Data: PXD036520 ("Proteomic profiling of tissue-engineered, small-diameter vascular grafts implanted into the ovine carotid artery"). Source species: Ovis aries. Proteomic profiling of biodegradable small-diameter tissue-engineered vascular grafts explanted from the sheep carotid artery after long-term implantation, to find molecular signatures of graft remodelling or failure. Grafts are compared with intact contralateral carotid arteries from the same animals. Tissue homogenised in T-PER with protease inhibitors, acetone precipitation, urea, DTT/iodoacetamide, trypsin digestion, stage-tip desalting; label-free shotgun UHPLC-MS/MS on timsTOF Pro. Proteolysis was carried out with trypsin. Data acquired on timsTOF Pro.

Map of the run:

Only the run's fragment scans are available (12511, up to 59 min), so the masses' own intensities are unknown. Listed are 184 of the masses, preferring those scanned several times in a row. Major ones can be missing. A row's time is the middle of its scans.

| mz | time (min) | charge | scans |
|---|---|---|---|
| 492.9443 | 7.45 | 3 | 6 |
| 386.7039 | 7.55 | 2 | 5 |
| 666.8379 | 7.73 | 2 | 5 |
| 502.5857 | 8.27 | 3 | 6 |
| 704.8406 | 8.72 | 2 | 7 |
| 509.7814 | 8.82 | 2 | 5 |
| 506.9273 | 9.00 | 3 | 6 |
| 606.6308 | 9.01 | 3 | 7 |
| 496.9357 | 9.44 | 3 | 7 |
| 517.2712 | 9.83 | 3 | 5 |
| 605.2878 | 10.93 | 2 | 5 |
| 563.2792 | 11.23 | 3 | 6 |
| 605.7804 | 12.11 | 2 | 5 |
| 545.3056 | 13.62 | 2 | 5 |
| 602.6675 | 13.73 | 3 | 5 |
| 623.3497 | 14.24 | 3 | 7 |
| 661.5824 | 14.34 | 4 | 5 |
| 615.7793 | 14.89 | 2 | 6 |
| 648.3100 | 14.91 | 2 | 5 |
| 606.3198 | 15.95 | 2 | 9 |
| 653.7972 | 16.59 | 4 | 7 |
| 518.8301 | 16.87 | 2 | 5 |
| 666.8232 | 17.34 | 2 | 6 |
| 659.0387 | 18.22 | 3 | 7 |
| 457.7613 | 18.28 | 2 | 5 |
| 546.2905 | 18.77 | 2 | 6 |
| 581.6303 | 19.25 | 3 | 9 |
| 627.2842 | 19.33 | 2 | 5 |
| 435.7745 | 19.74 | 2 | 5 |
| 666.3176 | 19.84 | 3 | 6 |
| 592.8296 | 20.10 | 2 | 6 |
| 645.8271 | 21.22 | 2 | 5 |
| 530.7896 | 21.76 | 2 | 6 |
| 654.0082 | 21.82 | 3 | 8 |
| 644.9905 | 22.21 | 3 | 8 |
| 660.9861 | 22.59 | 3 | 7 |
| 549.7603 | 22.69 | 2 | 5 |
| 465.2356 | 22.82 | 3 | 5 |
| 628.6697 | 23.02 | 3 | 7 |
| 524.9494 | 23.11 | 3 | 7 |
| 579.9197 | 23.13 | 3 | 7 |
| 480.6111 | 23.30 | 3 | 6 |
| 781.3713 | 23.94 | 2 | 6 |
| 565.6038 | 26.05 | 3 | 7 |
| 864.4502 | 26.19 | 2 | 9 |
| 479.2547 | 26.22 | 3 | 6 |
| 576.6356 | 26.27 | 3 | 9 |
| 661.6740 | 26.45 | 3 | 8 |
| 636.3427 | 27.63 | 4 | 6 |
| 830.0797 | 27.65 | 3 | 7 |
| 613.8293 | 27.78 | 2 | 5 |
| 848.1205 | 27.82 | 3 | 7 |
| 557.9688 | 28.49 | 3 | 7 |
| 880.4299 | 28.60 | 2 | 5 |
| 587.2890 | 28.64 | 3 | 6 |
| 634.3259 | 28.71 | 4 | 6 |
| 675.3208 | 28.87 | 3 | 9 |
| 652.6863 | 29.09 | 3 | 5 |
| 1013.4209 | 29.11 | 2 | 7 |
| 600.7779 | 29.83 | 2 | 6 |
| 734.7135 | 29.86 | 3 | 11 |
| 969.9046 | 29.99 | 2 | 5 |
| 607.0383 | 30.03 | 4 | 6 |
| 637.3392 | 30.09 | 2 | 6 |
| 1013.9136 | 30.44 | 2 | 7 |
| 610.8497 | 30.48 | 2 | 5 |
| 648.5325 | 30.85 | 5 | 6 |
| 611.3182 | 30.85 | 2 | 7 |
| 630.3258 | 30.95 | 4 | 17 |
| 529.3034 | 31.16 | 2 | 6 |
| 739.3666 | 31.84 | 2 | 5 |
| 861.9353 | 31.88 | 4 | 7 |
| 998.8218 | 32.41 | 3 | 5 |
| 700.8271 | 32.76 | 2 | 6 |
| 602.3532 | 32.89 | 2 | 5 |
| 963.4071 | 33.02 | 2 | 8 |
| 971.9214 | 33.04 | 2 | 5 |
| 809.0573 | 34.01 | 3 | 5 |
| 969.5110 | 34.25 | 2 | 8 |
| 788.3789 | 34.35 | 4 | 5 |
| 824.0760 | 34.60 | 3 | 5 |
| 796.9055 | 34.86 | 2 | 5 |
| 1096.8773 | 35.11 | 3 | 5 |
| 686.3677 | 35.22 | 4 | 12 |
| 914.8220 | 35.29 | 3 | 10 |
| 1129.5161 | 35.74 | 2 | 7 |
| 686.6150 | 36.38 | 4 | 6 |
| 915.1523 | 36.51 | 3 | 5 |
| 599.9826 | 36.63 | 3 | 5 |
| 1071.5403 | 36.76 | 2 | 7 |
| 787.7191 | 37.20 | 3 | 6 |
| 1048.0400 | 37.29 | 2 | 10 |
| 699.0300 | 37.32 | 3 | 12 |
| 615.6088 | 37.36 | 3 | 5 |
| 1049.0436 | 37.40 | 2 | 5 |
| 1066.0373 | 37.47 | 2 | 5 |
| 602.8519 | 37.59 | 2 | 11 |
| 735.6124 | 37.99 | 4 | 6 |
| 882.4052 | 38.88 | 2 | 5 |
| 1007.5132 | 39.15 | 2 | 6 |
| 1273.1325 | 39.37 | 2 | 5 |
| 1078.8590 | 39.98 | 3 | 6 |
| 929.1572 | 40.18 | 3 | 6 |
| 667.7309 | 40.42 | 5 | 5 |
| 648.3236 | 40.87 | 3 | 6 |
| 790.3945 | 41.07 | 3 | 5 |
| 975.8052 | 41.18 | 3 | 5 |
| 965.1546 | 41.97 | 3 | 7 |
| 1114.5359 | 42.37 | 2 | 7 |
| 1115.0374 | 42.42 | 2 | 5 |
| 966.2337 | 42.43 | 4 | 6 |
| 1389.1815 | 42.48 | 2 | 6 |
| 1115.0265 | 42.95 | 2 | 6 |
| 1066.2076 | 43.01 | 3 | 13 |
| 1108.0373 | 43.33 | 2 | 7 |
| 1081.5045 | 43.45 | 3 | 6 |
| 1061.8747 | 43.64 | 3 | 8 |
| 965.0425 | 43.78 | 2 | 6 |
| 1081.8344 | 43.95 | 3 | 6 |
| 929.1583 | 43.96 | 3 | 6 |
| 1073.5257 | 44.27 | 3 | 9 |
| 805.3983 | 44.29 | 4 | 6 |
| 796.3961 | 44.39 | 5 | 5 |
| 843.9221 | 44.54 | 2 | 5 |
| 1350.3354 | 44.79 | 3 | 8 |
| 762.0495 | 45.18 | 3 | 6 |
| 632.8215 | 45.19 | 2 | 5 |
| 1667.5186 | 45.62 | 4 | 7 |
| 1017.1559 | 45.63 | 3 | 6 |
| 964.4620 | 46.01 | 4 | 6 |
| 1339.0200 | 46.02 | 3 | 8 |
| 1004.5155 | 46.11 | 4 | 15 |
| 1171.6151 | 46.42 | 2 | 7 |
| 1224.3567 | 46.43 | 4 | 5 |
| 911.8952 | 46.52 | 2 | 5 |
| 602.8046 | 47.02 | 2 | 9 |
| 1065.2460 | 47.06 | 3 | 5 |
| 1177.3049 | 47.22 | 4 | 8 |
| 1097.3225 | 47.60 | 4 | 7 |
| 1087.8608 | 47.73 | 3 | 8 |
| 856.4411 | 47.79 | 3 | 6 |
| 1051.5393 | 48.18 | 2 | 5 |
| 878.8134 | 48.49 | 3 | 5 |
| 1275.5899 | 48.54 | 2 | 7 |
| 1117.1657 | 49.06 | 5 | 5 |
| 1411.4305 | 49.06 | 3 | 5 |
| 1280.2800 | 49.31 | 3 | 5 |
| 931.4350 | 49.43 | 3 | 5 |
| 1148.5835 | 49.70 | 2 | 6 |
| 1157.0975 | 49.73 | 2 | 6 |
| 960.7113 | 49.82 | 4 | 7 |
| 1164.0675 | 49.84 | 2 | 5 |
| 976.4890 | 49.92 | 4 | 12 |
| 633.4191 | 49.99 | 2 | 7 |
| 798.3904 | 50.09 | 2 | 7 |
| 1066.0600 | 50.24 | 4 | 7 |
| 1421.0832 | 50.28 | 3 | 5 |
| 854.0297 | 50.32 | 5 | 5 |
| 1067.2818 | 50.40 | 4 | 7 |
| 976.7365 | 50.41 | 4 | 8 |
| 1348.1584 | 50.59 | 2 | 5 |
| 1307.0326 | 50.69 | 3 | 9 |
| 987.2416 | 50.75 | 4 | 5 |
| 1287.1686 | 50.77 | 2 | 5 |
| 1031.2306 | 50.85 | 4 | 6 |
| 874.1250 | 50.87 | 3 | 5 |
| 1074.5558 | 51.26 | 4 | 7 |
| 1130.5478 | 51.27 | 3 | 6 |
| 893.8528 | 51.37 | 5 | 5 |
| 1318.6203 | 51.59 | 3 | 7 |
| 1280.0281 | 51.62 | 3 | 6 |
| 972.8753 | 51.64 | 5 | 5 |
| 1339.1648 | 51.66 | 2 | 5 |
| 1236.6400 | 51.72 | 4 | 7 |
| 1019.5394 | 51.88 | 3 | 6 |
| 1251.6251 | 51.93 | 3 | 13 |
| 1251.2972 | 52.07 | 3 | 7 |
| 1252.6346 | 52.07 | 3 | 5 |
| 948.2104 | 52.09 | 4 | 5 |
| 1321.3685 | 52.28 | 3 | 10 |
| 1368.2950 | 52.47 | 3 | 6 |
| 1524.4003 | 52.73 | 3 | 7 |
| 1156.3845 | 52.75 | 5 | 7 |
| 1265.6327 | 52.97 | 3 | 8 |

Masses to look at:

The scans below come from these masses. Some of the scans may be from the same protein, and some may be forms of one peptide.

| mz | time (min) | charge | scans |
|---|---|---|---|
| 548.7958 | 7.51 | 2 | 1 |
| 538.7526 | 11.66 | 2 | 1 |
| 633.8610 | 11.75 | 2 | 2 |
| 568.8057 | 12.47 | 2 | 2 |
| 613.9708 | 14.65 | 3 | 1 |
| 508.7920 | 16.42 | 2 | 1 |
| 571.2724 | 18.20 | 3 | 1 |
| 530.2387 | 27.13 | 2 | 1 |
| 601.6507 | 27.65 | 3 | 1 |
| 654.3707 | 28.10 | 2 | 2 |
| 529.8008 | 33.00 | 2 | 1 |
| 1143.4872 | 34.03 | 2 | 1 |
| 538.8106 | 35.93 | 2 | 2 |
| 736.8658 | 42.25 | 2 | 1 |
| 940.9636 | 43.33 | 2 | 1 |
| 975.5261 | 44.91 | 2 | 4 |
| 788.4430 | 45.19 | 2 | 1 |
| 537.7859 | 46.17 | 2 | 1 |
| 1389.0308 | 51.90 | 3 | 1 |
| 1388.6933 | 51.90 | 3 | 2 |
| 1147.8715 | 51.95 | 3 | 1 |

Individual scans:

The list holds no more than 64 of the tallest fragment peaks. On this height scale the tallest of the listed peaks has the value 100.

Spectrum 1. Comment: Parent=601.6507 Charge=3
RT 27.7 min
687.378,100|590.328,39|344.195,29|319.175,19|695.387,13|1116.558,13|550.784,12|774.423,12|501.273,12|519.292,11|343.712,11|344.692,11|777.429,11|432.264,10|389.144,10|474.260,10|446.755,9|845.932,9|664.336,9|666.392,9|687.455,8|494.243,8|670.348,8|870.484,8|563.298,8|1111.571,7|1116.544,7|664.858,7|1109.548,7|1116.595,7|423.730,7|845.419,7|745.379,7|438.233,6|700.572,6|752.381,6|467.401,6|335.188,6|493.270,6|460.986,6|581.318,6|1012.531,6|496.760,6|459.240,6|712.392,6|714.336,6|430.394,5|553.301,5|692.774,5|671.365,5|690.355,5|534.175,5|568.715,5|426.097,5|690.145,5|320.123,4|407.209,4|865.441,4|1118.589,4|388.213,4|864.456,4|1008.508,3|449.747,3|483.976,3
Best candidate: LGSVTHVTSFSPASLGSR (0.99)
Protein: Calponin-homology (CH) domain-containing protein (JEQ12_007477, A0A836CXC6)
Fragment matches:
  687.378 y7
  590.328 y6
  344.195 y7^2+
  319.175 y3
  1116.558 b11
  774.423 y8
  501.273 y5-H2O
  519.292 y5
  777.429 b8-H2O
  432.264 y4
  664.336 y13-H2O^2+
  670.348 y7-NH3
  1109.548 y11
  845.419 y17^2+
  335.188 y7-H2O^2+
  864.456 b9-H2O
  1008.508 y10

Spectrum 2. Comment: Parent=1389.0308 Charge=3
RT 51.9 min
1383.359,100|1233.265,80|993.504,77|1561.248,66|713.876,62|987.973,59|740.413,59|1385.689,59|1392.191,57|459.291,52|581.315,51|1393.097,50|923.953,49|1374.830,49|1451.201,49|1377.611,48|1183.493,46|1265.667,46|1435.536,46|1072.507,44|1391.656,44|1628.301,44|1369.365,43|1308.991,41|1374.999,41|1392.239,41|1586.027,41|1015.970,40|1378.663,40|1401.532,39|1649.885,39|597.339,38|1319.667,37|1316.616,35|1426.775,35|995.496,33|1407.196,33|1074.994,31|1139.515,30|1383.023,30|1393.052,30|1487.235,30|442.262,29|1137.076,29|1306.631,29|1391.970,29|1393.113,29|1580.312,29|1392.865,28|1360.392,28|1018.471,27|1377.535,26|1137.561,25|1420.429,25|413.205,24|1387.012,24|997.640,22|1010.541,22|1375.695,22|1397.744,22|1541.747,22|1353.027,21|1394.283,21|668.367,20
Best candidate: QNLLQAAGNVGQASGELLQQIGESDTDPHFQDVLMQLAK at M+1 (0.25) or QNLLQAAGNVGQASGELLQQ[+0.9840]IGESDTDPHFQDVLMQLAK (0.05) or QNLLQAAGNVGQASGELLQ[+0.9840]QIGESDTDPHFQDVLMQLAK (0.05) or anything else (0.65)
Protein: Uncharacterized protein (JEQ12_009055, A0A6P3E171), if the peptide is right
Fragment matches (best match):
  1383.359 precursor-NH3^3+ iso1
  713.876 y12^2+
  459.291 y4
  1265.667 b13
  1072.507 y19^2+
  1015.970 y18^2+
  597.339 b5
  1426.775 y12
  1383.023 precursor-NH3^3+
  442.262 y4-NH3
  668.367 b6

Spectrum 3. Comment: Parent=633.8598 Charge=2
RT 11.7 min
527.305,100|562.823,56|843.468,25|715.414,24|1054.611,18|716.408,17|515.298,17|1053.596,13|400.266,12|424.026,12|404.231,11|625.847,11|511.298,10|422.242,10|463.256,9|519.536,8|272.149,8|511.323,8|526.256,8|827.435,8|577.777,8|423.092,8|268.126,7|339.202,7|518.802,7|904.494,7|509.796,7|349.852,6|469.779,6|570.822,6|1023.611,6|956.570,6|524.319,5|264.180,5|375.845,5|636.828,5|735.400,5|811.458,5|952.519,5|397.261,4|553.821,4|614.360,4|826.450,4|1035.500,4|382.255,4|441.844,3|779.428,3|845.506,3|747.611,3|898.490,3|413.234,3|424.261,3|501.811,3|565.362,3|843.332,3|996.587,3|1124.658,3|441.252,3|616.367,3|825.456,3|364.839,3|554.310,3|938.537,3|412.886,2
Best candidate: AAAPLQTVDRPK (0.99)
Protein: Sorbin and SH3 domain containing 2 (SORBS2, A0AC11C2U7)
Fragment matches:
  527.305 y9^2+
  562.823 y10^2+
  843.468 y7
  715.414 y6
  515.298 y4
  1053.596 y9
  400.266 y3
  422.242 y7^2+
  339.202 internal PLQ
  518.802 y9-NH3^2+
  469.779 y8-H2O^2+
  956.570 y8
  735.400 b8-NH3
  553.821 y10-H2O^2+
  614.360 y5
  826.450 y7-NH3
  382.255 y3-H2O
  413.234 y7-H2O^2+
  424.261 b5
  1124.658 y10
  825.456 y7-H2O
  554.310 y10-NH3^2+
  938.537 y8-H2O

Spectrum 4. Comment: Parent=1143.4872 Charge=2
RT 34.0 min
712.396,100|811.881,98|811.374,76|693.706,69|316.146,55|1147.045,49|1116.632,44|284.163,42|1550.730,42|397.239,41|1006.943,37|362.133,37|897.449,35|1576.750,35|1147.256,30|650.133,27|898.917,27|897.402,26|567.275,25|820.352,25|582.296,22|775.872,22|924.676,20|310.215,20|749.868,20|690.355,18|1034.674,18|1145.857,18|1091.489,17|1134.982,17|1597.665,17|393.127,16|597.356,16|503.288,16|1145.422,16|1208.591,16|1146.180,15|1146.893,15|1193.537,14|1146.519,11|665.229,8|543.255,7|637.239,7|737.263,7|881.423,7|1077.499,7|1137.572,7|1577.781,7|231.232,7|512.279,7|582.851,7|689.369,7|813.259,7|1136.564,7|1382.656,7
Best candidate: [-17.0265]-QYSMGDAPDYDRSQWLNEK (0.90)
Protein: Uncharacterized protein (LOC114116333, A0AC11B8Z4)
Fragment matches:
  811.881 y13^2+ iso1
  811.374 y13^2+
  1550.730 y12
  362.133 b3
  897.402 y15^2+
  775.872 y12^2+
  1134.982 precursor-NH3^2+
  503.288 y4
  665.229 b6
  689.369 y5

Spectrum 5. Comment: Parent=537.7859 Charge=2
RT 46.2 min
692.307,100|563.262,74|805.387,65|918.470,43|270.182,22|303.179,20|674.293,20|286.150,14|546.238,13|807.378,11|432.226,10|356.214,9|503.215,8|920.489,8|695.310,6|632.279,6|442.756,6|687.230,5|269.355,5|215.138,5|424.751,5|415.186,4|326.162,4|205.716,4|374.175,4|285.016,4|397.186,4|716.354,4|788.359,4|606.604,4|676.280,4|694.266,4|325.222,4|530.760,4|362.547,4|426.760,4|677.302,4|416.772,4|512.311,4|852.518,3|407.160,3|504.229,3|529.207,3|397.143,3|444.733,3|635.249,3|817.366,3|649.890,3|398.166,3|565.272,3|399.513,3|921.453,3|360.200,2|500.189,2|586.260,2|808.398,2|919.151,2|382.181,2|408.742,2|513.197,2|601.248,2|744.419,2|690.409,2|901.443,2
Best candidate: no reliable match

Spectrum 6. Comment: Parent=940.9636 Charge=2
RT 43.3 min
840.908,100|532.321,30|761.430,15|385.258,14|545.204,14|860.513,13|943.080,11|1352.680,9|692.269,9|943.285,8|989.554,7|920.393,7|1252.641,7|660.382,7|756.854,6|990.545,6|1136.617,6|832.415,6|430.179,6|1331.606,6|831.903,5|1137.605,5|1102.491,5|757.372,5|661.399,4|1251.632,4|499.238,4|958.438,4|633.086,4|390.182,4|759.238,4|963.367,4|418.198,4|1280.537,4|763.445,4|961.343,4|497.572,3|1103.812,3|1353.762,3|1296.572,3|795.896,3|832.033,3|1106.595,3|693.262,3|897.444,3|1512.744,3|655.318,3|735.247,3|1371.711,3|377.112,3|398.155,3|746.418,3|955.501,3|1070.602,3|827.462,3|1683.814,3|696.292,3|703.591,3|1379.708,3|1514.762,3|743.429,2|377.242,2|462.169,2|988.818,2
Best candidate: SIPAC[+57.0215]TDFEVTQFPLR (0.99)
Protein: SPARC-like protein 1 (JEQ12_017591, A0A836D286)
Fragment matches:
  840.908 y14^2+
  532.321 y4
  761.430 y6
  385.258 y3
  545.204 internal PAC[+57.0215]TD
  860.513 y7
  1352.680 y11
  692.269 internal PAC[+57.0215]TDF
  989.554 y8
  1252.641 y10 iso1
  660.382 y5
  756.854 y12^2+
  1136.617 y9
  1331.606 b12-H2O
  831.903 y14-H2O^2+
  1102.491 b10-H2O
  1251.632 y10
  897.444 y15^2+
  1512.744 y12
  377.112 internal C[+57.0215]TD
  743.429 y6-H2O

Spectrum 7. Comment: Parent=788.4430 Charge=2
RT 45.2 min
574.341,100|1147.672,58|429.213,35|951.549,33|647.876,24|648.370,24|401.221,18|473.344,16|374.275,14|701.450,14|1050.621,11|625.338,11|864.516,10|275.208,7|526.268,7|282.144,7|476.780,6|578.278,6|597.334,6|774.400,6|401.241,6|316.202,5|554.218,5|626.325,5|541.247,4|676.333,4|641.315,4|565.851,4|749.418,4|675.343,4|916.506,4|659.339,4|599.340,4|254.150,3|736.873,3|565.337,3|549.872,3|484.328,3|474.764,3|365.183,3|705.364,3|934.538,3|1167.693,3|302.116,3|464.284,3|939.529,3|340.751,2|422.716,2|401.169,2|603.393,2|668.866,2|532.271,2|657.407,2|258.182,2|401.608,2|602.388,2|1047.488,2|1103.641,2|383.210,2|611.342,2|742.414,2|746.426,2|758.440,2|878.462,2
Best candidate: [-17.0265]-QGIFPVSYVEVVKK (0.99)
Protein: Sorbin and SH3 domain containing 2 (SORBS2, A0AC11C2U7)
Fragment matches:
  574.341 y10^2+
  1147.672 y10
  429.213 b4
  951.549 y8
  647.876 y11^2+
  401.221 a4
  473.344 y4
  374.275 y3
  701.450 y6
  1050.621 y9
  625.338 b6
  864.516 y7
  275.208 y2
  526.268 b5
  282.144 b3
  254.150 a3
  565.337 y10-H2O^2+
  258.182 y2-NH3
  602.388 y5

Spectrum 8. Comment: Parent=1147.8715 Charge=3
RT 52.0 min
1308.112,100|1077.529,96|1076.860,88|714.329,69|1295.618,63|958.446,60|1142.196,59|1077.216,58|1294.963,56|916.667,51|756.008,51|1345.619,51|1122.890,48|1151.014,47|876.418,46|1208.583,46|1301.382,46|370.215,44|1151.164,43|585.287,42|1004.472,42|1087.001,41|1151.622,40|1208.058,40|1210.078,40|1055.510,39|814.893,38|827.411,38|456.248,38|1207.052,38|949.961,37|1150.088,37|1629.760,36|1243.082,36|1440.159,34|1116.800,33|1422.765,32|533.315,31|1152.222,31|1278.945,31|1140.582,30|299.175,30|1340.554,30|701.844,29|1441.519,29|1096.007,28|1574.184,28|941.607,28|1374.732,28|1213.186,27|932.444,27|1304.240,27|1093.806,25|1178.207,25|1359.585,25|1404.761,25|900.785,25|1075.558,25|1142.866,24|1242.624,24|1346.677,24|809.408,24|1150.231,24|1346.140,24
Best candidate: SPLSAEELMAIEDESVLDKMLDQTTDFEER (0.60) or anything else (0.40)
Protein: Calponin-homology (CH) domain-containing protein (JEQ12_007477, A0A836CXC6), if the peptide is right
Fragment matches:
  1308.112 y22^2+
  714.329 b7
  958.446 b9
  1142.196 precursor-NH3^3+
  585.287 b6
  827.411 b8
  456.248 b5
  1207.052 y20^2+
  809.408 b8-H2O

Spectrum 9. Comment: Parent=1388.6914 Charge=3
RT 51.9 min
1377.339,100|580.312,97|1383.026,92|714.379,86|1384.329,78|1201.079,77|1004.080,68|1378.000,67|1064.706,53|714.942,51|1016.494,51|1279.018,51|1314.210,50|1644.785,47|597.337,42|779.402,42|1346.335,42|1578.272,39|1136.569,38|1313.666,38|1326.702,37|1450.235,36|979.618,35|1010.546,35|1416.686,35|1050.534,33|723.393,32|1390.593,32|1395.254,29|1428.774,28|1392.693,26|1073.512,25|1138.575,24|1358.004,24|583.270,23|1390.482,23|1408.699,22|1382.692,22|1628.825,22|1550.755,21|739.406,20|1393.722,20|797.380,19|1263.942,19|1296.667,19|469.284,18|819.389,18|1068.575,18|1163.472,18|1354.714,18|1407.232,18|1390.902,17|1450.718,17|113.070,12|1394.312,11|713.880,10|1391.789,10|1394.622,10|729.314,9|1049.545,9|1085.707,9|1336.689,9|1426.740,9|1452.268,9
Best candidate: QNLLQAAGNVGQASGELLQQIGESDTDPHFQDVLMQLAK (0.60) or anything else (0.40)
Protein: Uncharacterized protein (JEQ12_009055, A0A6P3E171), if the peptide is right
Fragment matches:
  580.312 b5-NH3
  1383.026 precursor-NH3^3+
  597.337 b5
  779.402 b8-NH3
  1578.272 y29^2+
  1136.569 y20^2+
  1313.666 y23^2+
  1450.235 y26^2+
  1392.693 b15-NH3
  1382.692 precursor-H2O^3+
  739.406 b7
  469.284 b4
  713.880 y12^2+
  1049.545 b11-NH3
  1426.740 y12

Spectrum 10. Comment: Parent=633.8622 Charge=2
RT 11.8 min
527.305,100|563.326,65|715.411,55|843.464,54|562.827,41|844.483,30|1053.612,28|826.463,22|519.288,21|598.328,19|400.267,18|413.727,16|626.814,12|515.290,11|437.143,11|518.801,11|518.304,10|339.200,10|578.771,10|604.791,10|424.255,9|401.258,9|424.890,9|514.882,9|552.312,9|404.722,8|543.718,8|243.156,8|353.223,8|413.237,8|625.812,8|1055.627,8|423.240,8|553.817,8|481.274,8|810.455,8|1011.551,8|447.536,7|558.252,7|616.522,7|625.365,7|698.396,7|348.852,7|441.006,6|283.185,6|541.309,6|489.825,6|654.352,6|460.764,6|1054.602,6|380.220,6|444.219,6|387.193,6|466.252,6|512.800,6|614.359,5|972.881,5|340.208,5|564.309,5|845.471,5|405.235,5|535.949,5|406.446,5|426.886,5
The same precursor as scan 3 and at about the same time. Shared peaks include that scan's y3, y4, y5, y6, y7, y9, y9^2+ and y10^2+.
Best candidate: AAAPLQTVDRPK (0.99)
Protein: Sorbin and SH3 domain containing 2 (SORBS2, A0AC11C2U7)
Fragment matches:
  527.305 y9^2+
  715.411 y6
  843.464 y7
  562.827 y10^2+
  1053.612 y9
  400.267 y3
  413.727 y7-NH3^2+
  515.290 y4
  518.801 y9-NH3^2+
  518.304 y9-H2O^2+
  339.200 internal PLQ
  424.255 b5
  552.312 b6
  413.237 y7-H2O^2+
  553.817 y10-H2O^2+
  698.396 y6-NH3
  614.359 y5

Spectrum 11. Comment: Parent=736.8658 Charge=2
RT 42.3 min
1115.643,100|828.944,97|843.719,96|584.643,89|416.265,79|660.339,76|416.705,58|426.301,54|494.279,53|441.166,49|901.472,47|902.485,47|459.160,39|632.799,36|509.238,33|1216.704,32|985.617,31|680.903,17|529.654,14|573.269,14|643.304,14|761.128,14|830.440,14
Best candidate: [+42.0106]-ADETLAGLDEGALR (0.90)
Protein: Calponin-homology (CH) domain-containing protein (JEQ12_007477, A0A836CXC6)
Fragment matches:
  416.265 y4
  660.339 y6
  441.166 b4-H2O
  901.472 y9
  643.304 b6
  830.440 y8

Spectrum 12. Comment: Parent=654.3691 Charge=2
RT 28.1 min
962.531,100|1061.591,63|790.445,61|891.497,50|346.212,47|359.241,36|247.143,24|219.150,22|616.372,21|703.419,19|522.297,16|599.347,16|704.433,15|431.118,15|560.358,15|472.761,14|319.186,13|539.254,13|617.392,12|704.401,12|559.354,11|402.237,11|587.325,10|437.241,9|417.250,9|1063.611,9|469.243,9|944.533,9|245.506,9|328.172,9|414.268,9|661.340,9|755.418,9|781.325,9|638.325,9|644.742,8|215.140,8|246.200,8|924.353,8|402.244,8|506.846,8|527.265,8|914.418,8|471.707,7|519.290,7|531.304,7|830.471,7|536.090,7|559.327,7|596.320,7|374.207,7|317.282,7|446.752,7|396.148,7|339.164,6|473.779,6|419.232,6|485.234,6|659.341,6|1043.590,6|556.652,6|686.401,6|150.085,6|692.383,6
Best candidate: VFVATSSGSIAIR (0.99)
Protein: SH3 domain binding glutamate rich protein (SH3BGR, A0AC11AU11)
Fragment matches:
  962.531 y10
  1061.591 y11
  790.445 y8
  891.497 y9
  346.212 b3
  359.241 y3
  247.143 b2
  219.150 a2
  616.372 y6
  703.419 y7
  522.297 y11-H2O^2+
  599.347 y6-NH3
  472.761 y10-H2O^2+
  559.354 y5
  587.325 b6-H2O
  437.241 y9-H2O^2+
  417.250 b4
  944.533 y10-H2O
  531.304 y11^2+
  596.320 y12-NH3^2+
  419.232 internal FVAT
  1043.590 y11-H2O

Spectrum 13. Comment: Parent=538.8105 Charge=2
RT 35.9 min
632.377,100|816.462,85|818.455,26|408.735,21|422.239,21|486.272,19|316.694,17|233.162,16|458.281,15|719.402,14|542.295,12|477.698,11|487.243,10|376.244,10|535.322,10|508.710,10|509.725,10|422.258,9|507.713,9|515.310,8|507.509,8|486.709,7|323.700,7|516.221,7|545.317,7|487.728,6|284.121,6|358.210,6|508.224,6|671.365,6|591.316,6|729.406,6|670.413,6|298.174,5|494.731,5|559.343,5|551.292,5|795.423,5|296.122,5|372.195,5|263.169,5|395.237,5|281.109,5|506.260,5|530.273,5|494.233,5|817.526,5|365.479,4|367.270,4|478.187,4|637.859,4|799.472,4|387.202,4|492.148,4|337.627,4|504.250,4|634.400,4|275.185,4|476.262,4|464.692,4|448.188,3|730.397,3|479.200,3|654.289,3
Best candidate: FLPSPLFQK (0.99)
Protein: a variant or close relative of Uncharacterized protein (LOC114116333, A0AC11B8Z4)
Fragment matches:
  632.377 y5
  816.462 y7
  408.735 y7^2+
  422.239 y3
  486.272 internal PLFQ
  316.694 y5^2+
  233.162 a2
  719.402 y6
  542.295 b5
  535.322 y4
  358.210 b3
  298.174 internal LPS

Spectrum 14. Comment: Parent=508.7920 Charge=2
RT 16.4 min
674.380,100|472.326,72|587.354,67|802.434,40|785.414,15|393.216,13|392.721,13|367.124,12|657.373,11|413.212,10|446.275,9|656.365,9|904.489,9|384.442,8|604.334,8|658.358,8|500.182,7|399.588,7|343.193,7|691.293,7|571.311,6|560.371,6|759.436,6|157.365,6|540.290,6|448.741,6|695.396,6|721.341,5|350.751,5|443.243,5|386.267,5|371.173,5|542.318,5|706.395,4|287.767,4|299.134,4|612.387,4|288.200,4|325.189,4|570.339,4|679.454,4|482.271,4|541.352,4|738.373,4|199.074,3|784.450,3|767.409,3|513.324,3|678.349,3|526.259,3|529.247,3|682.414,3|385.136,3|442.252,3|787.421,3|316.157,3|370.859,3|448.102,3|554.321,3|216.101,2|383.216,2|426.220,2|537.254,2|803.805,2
Best candidate: LTQSN[+0.9840]AILR (0.98)
Protein: Uncharacterized protein (LOC114116333, A0AC11B8Z4)
Fragment matches:
  674.380 y6
  472.326 y4
  587.354 y5
  802.434 y7
  785.414 y7-NH3
  393.216 y7-NH3^2+
  392.721 y7-H2O^2+
  656.365 y6-H2O
  343.193 b3
  443.243 y8-H2O^2+
  288.200 y2
  325.189 b3-H2O

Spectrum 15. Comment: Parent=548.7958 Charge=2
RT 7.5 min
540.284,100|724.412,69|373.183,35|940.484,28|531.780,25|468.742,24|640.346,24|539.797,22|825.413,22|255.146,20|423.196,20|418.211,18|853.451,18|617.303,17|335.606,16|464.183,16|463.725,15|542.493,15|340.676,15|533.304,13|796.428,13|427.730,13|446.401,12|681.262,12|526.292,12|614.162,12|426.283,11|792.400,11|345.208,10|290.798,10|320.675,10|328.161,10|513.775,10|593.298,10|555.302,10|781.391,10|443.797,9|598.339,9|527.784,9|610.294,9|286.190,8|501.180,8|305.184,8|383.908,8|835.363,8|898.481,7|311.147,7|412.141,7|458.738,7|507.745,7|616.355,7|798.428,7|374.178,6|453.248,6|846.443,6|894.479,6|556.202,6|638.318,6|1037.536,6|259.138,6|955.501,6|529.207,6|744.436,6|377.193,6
Best candidate: RSEPAVGQPR (0.99)
Protein: Sorbin and SH3 domain containing 2 (SORBS2, A0AC11C2U7)
Fragment matches:
  540.284 precursor-NH3^2+
  724.412 y7
  373.183 b3
  940.484 y9
  640.346 b6
  539.797 precursor-H2O^2+
  825.413 b8
  255.146 y2-NH3
  853.451 y8
  340.676 b7-NH3^2+
  320.675 b6^2+
  453.248 internal PAVGQ

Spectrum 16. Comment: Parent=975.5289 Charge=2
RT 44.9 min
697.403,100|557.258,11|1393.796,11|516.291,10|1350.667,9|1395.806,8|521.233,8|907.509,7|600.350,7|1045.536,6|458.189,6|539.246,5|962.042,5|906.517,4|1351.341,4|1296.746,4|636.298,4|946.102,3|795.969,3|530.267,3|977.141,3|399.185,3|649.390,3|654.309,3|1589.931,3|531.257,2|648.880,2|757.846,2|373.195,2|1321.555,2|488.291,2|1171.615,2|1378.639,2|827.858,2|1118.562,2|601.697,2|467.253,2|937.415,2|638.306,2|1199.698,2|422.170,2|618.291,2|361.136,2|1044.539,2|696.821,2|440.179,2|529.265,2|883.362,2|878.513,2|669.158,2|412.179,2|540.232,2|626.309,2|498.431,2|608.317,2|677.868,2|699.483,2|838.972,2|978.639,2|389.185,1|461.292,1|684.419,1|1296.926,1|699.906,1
Best candidate: DASSPVPPPPVPPPVPPFR (0.90)
Protein: Sorbin and SH3 domain containing 2 (SORBS2, A0AC11C2U7)
Fragment matches:
  697.403 y13^2+
  557.258 b6
  1393.796 y13
  516.291 y4
  600.350 y11^2+
  458.189 b5
  539.246 b6-H2O
  906.517 y8
  1296.746 y12
  636.298 b7-H2O
  654.309 b7
  1589.931 y15
  648.880 y12^2+
  1199.698 y11
  361.136 b4
  1044.539 b11
  440.179 b5-H2O
  529.265 a6
  838.972 y16^2+

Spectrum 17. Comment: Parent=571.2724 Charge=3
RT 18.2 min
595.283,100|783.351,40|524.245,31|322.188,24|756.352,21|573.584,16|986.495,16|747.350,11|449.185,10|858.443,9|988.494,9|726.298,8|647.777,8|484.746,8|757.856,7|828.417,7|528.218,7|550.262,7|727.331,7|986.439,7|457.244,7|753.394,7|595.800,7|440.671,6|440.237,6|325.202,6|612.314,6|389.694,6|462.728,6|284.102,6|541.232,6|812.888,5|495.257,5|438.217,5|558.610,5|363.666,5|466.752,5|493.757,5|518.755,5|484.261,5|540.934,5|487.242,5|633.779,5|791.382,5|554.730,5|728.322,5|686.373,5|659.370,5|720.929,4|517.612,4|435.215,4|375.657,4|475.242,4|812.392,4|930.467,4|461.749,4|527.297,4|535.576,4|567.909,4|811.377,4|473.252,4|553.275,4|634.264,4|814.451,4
Best candidate: SLERPTSSAGMASDFR (0.99)
Protein: Sorbin and SH3 domain containing 2 (SORBS2, A0AC11C2U7)
Fragment matches:
  595.283 y5
  783.351 y7
  524.245 y4
  322.188 y2
  756.352 y14^2+
  986.495 b10
  747.350 y14-H2O^2+
  858.443 b8
  484.746 b10-H2O^2+
  550.262 b11-H2O^2+
  753.394 b7-H2O
  812.888 y15^2+
  363.666 y6^2+
  493.757 b10^2+

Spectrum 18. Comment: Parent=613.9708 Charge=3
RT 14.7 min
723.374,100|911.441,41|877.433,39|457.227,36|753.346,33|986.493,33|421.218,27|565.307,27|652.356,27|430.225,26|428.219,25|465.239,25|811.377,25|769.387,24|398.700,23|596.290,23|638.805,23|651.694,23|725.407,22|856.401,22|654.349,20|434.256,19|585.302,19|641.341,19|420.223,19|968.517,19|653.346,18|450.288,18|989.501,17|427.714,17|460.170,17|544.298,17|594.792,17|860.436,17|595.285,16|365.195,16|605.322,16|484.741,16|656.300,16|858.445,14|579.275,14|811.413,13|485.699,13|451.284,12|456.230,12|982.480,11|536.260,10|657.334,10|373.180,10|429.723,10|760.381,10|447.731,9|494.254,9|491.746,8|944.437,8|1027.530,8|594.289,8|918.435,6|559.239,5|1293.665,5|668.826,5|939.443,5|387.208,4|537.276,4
Against scan 17, this peptide measures about 128.10 Da heavier. The peaks in common include that scan's b8 and b10. Shifted by that mass, divided by the ion's charge: that scan's y2 to 450.288 (y3 here), y5 to 723.374 (y6 here), y6^2+ to 427.714 (y7^2+ here), y7 to 911.441 (y8 here).
Best candidate: SLERPTSSAGMASDFRK (0.90)
Protein: Sorbin and SH3 domain containing 2 (SORBS2, A0AC11C2U7)
Fragment matches:
  723.374 y6
  911.441 y8
  986.493 b10
  565.307 y4
  465.239 b9^2+
  811.377 y15-H2O^2+
  450.288 y3
  427.714 y7^2+
  594.792 b12^2+
  484.741 b10-H2O^2+
  858.445 b8
  456.230 y8^2+
  982.480 y9
  429.723 b8^2+
  491.746 y9^2+
  668.826 y13-H2O^2+

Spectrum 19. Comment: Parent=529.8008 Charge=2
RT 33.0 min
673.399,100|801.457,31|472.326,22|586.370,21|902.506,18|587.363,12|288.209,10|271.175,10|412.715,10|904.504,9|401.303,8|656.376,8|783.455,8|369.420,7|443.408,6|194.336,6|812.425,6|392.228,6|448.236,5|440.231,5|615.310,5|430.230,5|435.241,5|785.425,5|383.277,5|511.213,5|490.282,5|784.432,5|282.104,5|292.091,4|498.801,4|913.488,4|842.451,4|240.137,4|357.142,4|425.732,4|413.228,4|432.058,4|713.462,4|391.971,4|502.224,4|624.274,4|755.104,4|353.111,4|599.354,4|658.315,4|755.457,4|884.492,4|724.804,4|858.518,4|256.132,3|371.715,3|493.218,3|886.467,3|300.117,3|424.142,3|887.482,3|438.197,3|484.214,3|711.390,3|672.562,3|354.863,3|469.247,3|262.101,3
Best candidate: [+43.0058]-LTQSNAILR (0.90)
Protein: Uncharacterized protein (LOC114116333, A0AC11B8Z4)
Fragment matches:
  673.399 y6
  801.457 y7
  472.326 y4
  586.370 y5
  902.506 y8
  271.175 y2-NH3
  656.376 y6-NH3
  783.455 y7-H2O
  392.228 y7-H2O^2+
  383.277 y3-H2O
  784.432 y7-NH3
  240.137 b2-H2O
  658.315 b6
  884.492 b8

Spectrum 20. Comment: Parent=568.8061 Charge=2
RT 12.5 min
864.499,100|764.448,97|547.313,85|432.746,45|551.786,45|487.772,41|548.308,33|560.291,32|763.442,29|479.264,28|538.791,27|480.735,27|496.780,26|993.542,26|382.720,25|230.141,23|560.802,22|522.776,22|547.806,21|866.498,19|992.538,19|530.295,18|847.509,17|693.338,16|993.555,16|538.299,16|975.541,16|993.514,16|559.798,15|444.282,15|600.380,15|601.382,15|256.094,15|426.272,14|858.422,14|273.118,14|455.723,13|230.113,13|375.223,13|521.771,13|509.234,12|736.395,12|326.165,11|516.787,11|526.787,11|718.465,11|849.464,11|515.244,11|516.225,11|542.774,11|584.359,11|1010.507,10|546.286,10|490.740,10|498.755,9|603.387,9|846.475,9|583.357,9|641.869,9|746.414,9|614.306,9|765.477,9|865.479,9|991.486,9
Best candidate: [+43.0058]-TQTYRPLSK (0.75) or anything else (0.25)
Protein: Sorbin and SH3 domain containing 2 (SORBS2, A0AC11C2U7), if the peptide is right
Fragment matches:
  864.499 y7
  432.746 y7^2+
  487.772 y8-H2O^2+
  560.291 precursor-NH3^2+
  763.442 y6
  496.780 y8^2+
  992.538 y8
  693.338 b5
  975.541 y8-NH3
  559.798 precursor-H2O^2+
  444.282 y4
  600.380 y5
  256.094 b2-NH3
  426.272 y4-H2O
  273.118 b2
  846.475 y7-H2O
  583.357 y5-NH3
  746.414 y6-NH3

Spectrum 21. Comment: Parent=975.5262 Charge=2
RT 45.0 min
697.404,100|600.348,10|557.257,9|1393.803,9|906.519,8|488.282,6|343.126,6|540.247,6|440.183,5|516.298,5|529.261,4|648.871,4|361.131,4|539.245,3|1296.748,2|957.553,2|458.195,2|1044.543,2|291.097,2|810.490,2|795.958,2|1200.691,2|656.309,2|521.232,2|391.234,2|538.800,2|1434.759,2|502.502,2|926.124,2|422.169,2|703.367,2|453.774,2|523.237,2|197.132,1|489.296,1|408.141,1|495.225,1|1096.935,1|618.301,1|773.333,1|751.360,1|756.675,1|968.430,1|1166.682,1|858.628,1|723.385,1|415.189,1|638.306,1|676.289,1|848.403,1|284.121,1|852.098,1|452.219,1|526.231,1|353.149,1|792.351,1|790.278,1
The same precursor as scan 16 and at about the same time. Recurring here: scan 16's b11, y4, y8, y11^2+, y12, y12^2+, y13 and y13^2+.
Best candidate: DASSPVPPPPVPPPVPPFR (0.90)
Protein: Sorbin and SH3 domain containing 2 (SORBS2, A0AC11C2U7)
Fragment matches:
  697.404 y13^2+
  600.348 y11^2+
  557.257 b6
  1393.803 y13
  906.519 y8
  343.126 b4-H2O
  440.183 b5-H2O
  516.298 y4
  529.261 a6
  648.871 y12^2+
  361.131 b4
  539.245 b6-H2O
  1296.748 y12
  458.195 b5
  1044.543 b11
  391.234 internal PVPP
  1434.759 b15
  751.360 b8
  848.403 b9

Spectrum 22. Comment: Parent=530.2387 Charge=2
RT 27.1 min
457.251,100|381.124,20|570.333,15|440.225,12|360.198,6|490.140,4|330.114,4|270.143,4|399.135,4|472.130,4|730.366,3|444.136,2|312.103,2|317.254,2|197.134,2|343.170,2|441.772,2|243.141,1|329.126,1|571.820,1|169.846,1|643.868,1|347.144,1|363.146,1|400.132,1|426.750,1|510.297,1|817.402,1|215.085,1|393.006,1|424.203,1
Best candidate: C[+39.9949]VSC[+57.0215]LPGQR (0.75) or anything else (0.25)
Protein: Uncharacterized protein (JEQ12_009055, A0A6P3E171), if the peptide is right
Fragment matches:
  457.251 y4
  570.333 y5
  440.225 y4-NH3
  360.198 y3
  490.140 b4
  330.114 b3
  472.130 b4-H2O
  730.366 y6
  312.103 b3-H2O
  343.170 y3-NH3
  817.402 y7
  215.085 a2

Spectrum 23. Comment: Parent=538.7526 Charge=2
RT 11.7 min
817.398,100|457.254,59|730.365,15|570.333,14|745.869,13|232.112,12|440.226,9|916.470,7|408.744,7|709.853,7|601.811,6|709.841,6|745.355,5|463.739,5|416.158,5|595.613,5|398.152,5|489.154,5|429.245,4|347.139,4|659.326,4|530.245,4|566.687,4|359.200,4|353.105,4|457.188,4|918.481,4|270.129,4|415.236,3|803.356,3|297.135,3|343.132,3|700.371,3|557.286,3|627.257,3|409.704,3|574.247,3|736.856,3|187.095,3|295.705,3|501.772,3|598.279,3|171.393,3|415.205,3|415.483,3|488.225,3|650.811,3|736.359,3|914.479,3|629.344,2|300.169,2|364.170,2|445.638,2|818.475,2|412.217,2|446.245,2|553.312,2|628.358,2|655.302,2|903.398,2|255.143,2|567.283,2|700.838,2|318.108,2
Best candidate: C[+57.0215]VSC[+57.0215]LPGQR (0.99)
Protein: Uncharacterized protein (JEQ12_009055, A0A6P3E171)
Fragment matches:
  817.398 y7
  457.254 y4
  730.365 y6
  570.333 y5
  232.112 a2
  440.226 y4-NH3
  916.470 y8
  489.154 b4-H2O
  347.139 b3
  530.245 precursor-NH3^2+
  553.312 y5-NH3

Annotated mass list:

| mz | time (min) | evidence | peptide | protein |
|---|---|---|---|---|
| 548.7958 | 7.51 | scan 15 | RSEPAVGQPR | SORBS2 |
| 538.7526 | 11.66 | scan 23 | C[+57.0215]VSC[+57.0215]LPGQR | Uncharacterized protein (A0A6P3E171) |
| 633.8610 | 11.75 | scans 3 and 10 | AAAPLQTVDRPK | SORBS2 |
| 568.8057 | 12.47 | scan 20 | [+43.0058]-TQTYRPLSK (uncertain) | SORBS2, if the peptide is right |
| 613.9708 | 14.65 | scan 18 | SLERPTSSAGMASDFRK | SORBS2 |
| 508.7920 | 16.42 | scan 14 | LTQSN[+0.9840]AILR | Uncharacterized protein (A0AC11B8Z4) |
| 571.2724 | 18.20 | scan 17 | SLERPTSSAGMASDFR | SORBS2 |
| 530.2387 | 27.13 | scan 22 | C[+39.9949]VSC[+57.0215]LPGQR (uncertain) | Uncharacterized protein (A0A6P3E171), if the peptide is right |
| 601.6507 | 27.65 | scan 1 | LGSVTHVTSFSPASLGSR | Calponin-homology (CH) domain-containing protein (A0A836CXC6) |
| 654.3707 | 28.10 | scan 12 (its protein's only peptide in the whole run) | VFVATSSGSIAIR | SH3BGR (rests on one peptide) |
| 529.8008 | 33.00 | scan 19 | [+43.0058]-LTQSNAILR | Uncharacterized protein (A0AC11B8Z4) |
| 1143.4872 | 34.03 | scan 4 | [-17.0265]-QYSMGDAPDYDRSQWLNEK | Uncharacterized protein (A0AC11B8Z4) |
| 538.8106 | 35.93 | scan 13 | FLPSPLFQK | a variant or close relative of Uncharacterized protein (A0AC11B8Z4) |
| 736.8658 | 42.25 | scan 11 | [+42.0106]-ADETLAGLDEGALR | Calponin-homology (CH) domain-containing protein (A0A836CXC6) |
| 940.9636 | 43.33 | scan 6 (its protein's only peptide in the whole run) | SIPAC[+57.0215]TDFEVTQFPLR | SPARC-like protein 1 (A0A836D286) (rests on one peptide) |
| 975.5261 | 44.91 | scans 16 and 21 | DASSPVPPPPVPPPVPPFR | SORBS2 |
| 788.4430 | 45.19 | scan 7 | [-17.0265]-QGIFPVSYVEVVKK | SORBS2 |
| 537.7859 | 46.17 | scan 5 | unknown | - |
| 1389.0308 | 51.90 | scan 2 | QNLLQAAGNVGQASGELLQQIGESDTDPHFQDVLMQLAK at M+1 (only a guess) | Uncharacterized protein (A0A6P3E171), if the peptide is right |
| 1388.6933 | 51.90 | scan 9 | QNLLQAAGNVGQASGELLQQIGESDTDPHFQDVLMQLAK (uncertain) | Uncharacterized protein (A0A6P3E171), if the peptide is right |
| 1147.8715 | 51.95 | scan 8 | SPLSAEELMAIEDESVLDKMLDQTTDFEER (uncertain) | Calponin-homology (CH) domain-containing protein (A0A836CXC6), if the peptide is right |

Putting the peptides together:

- Scans 1 and 11: 2 peptides of Calponin-homology (CH) domain-containing protein (JEQ12_007477, A0A836CXC6). These scans cover residues 31-44 and 539-556 of its 934 residues. Scan 8 may belong here too.
- Scans 3, 7, 10, 15, 16, 17, 18 and 21: 6 peptides of Sorbin and SH3 domain containing 2 (SORBS2, A0AC11C2U7). These scans cover residues 3-14, 67-85, 143-159, 162-171 and 890-903 of its 1005 residues. Scan 20 may belong here too.
- Scans 4, 13, 14 and 19: 3 peptides of Uncharacterized protein (LOC114116333, A0AC11B8Z4) or of its close relatives.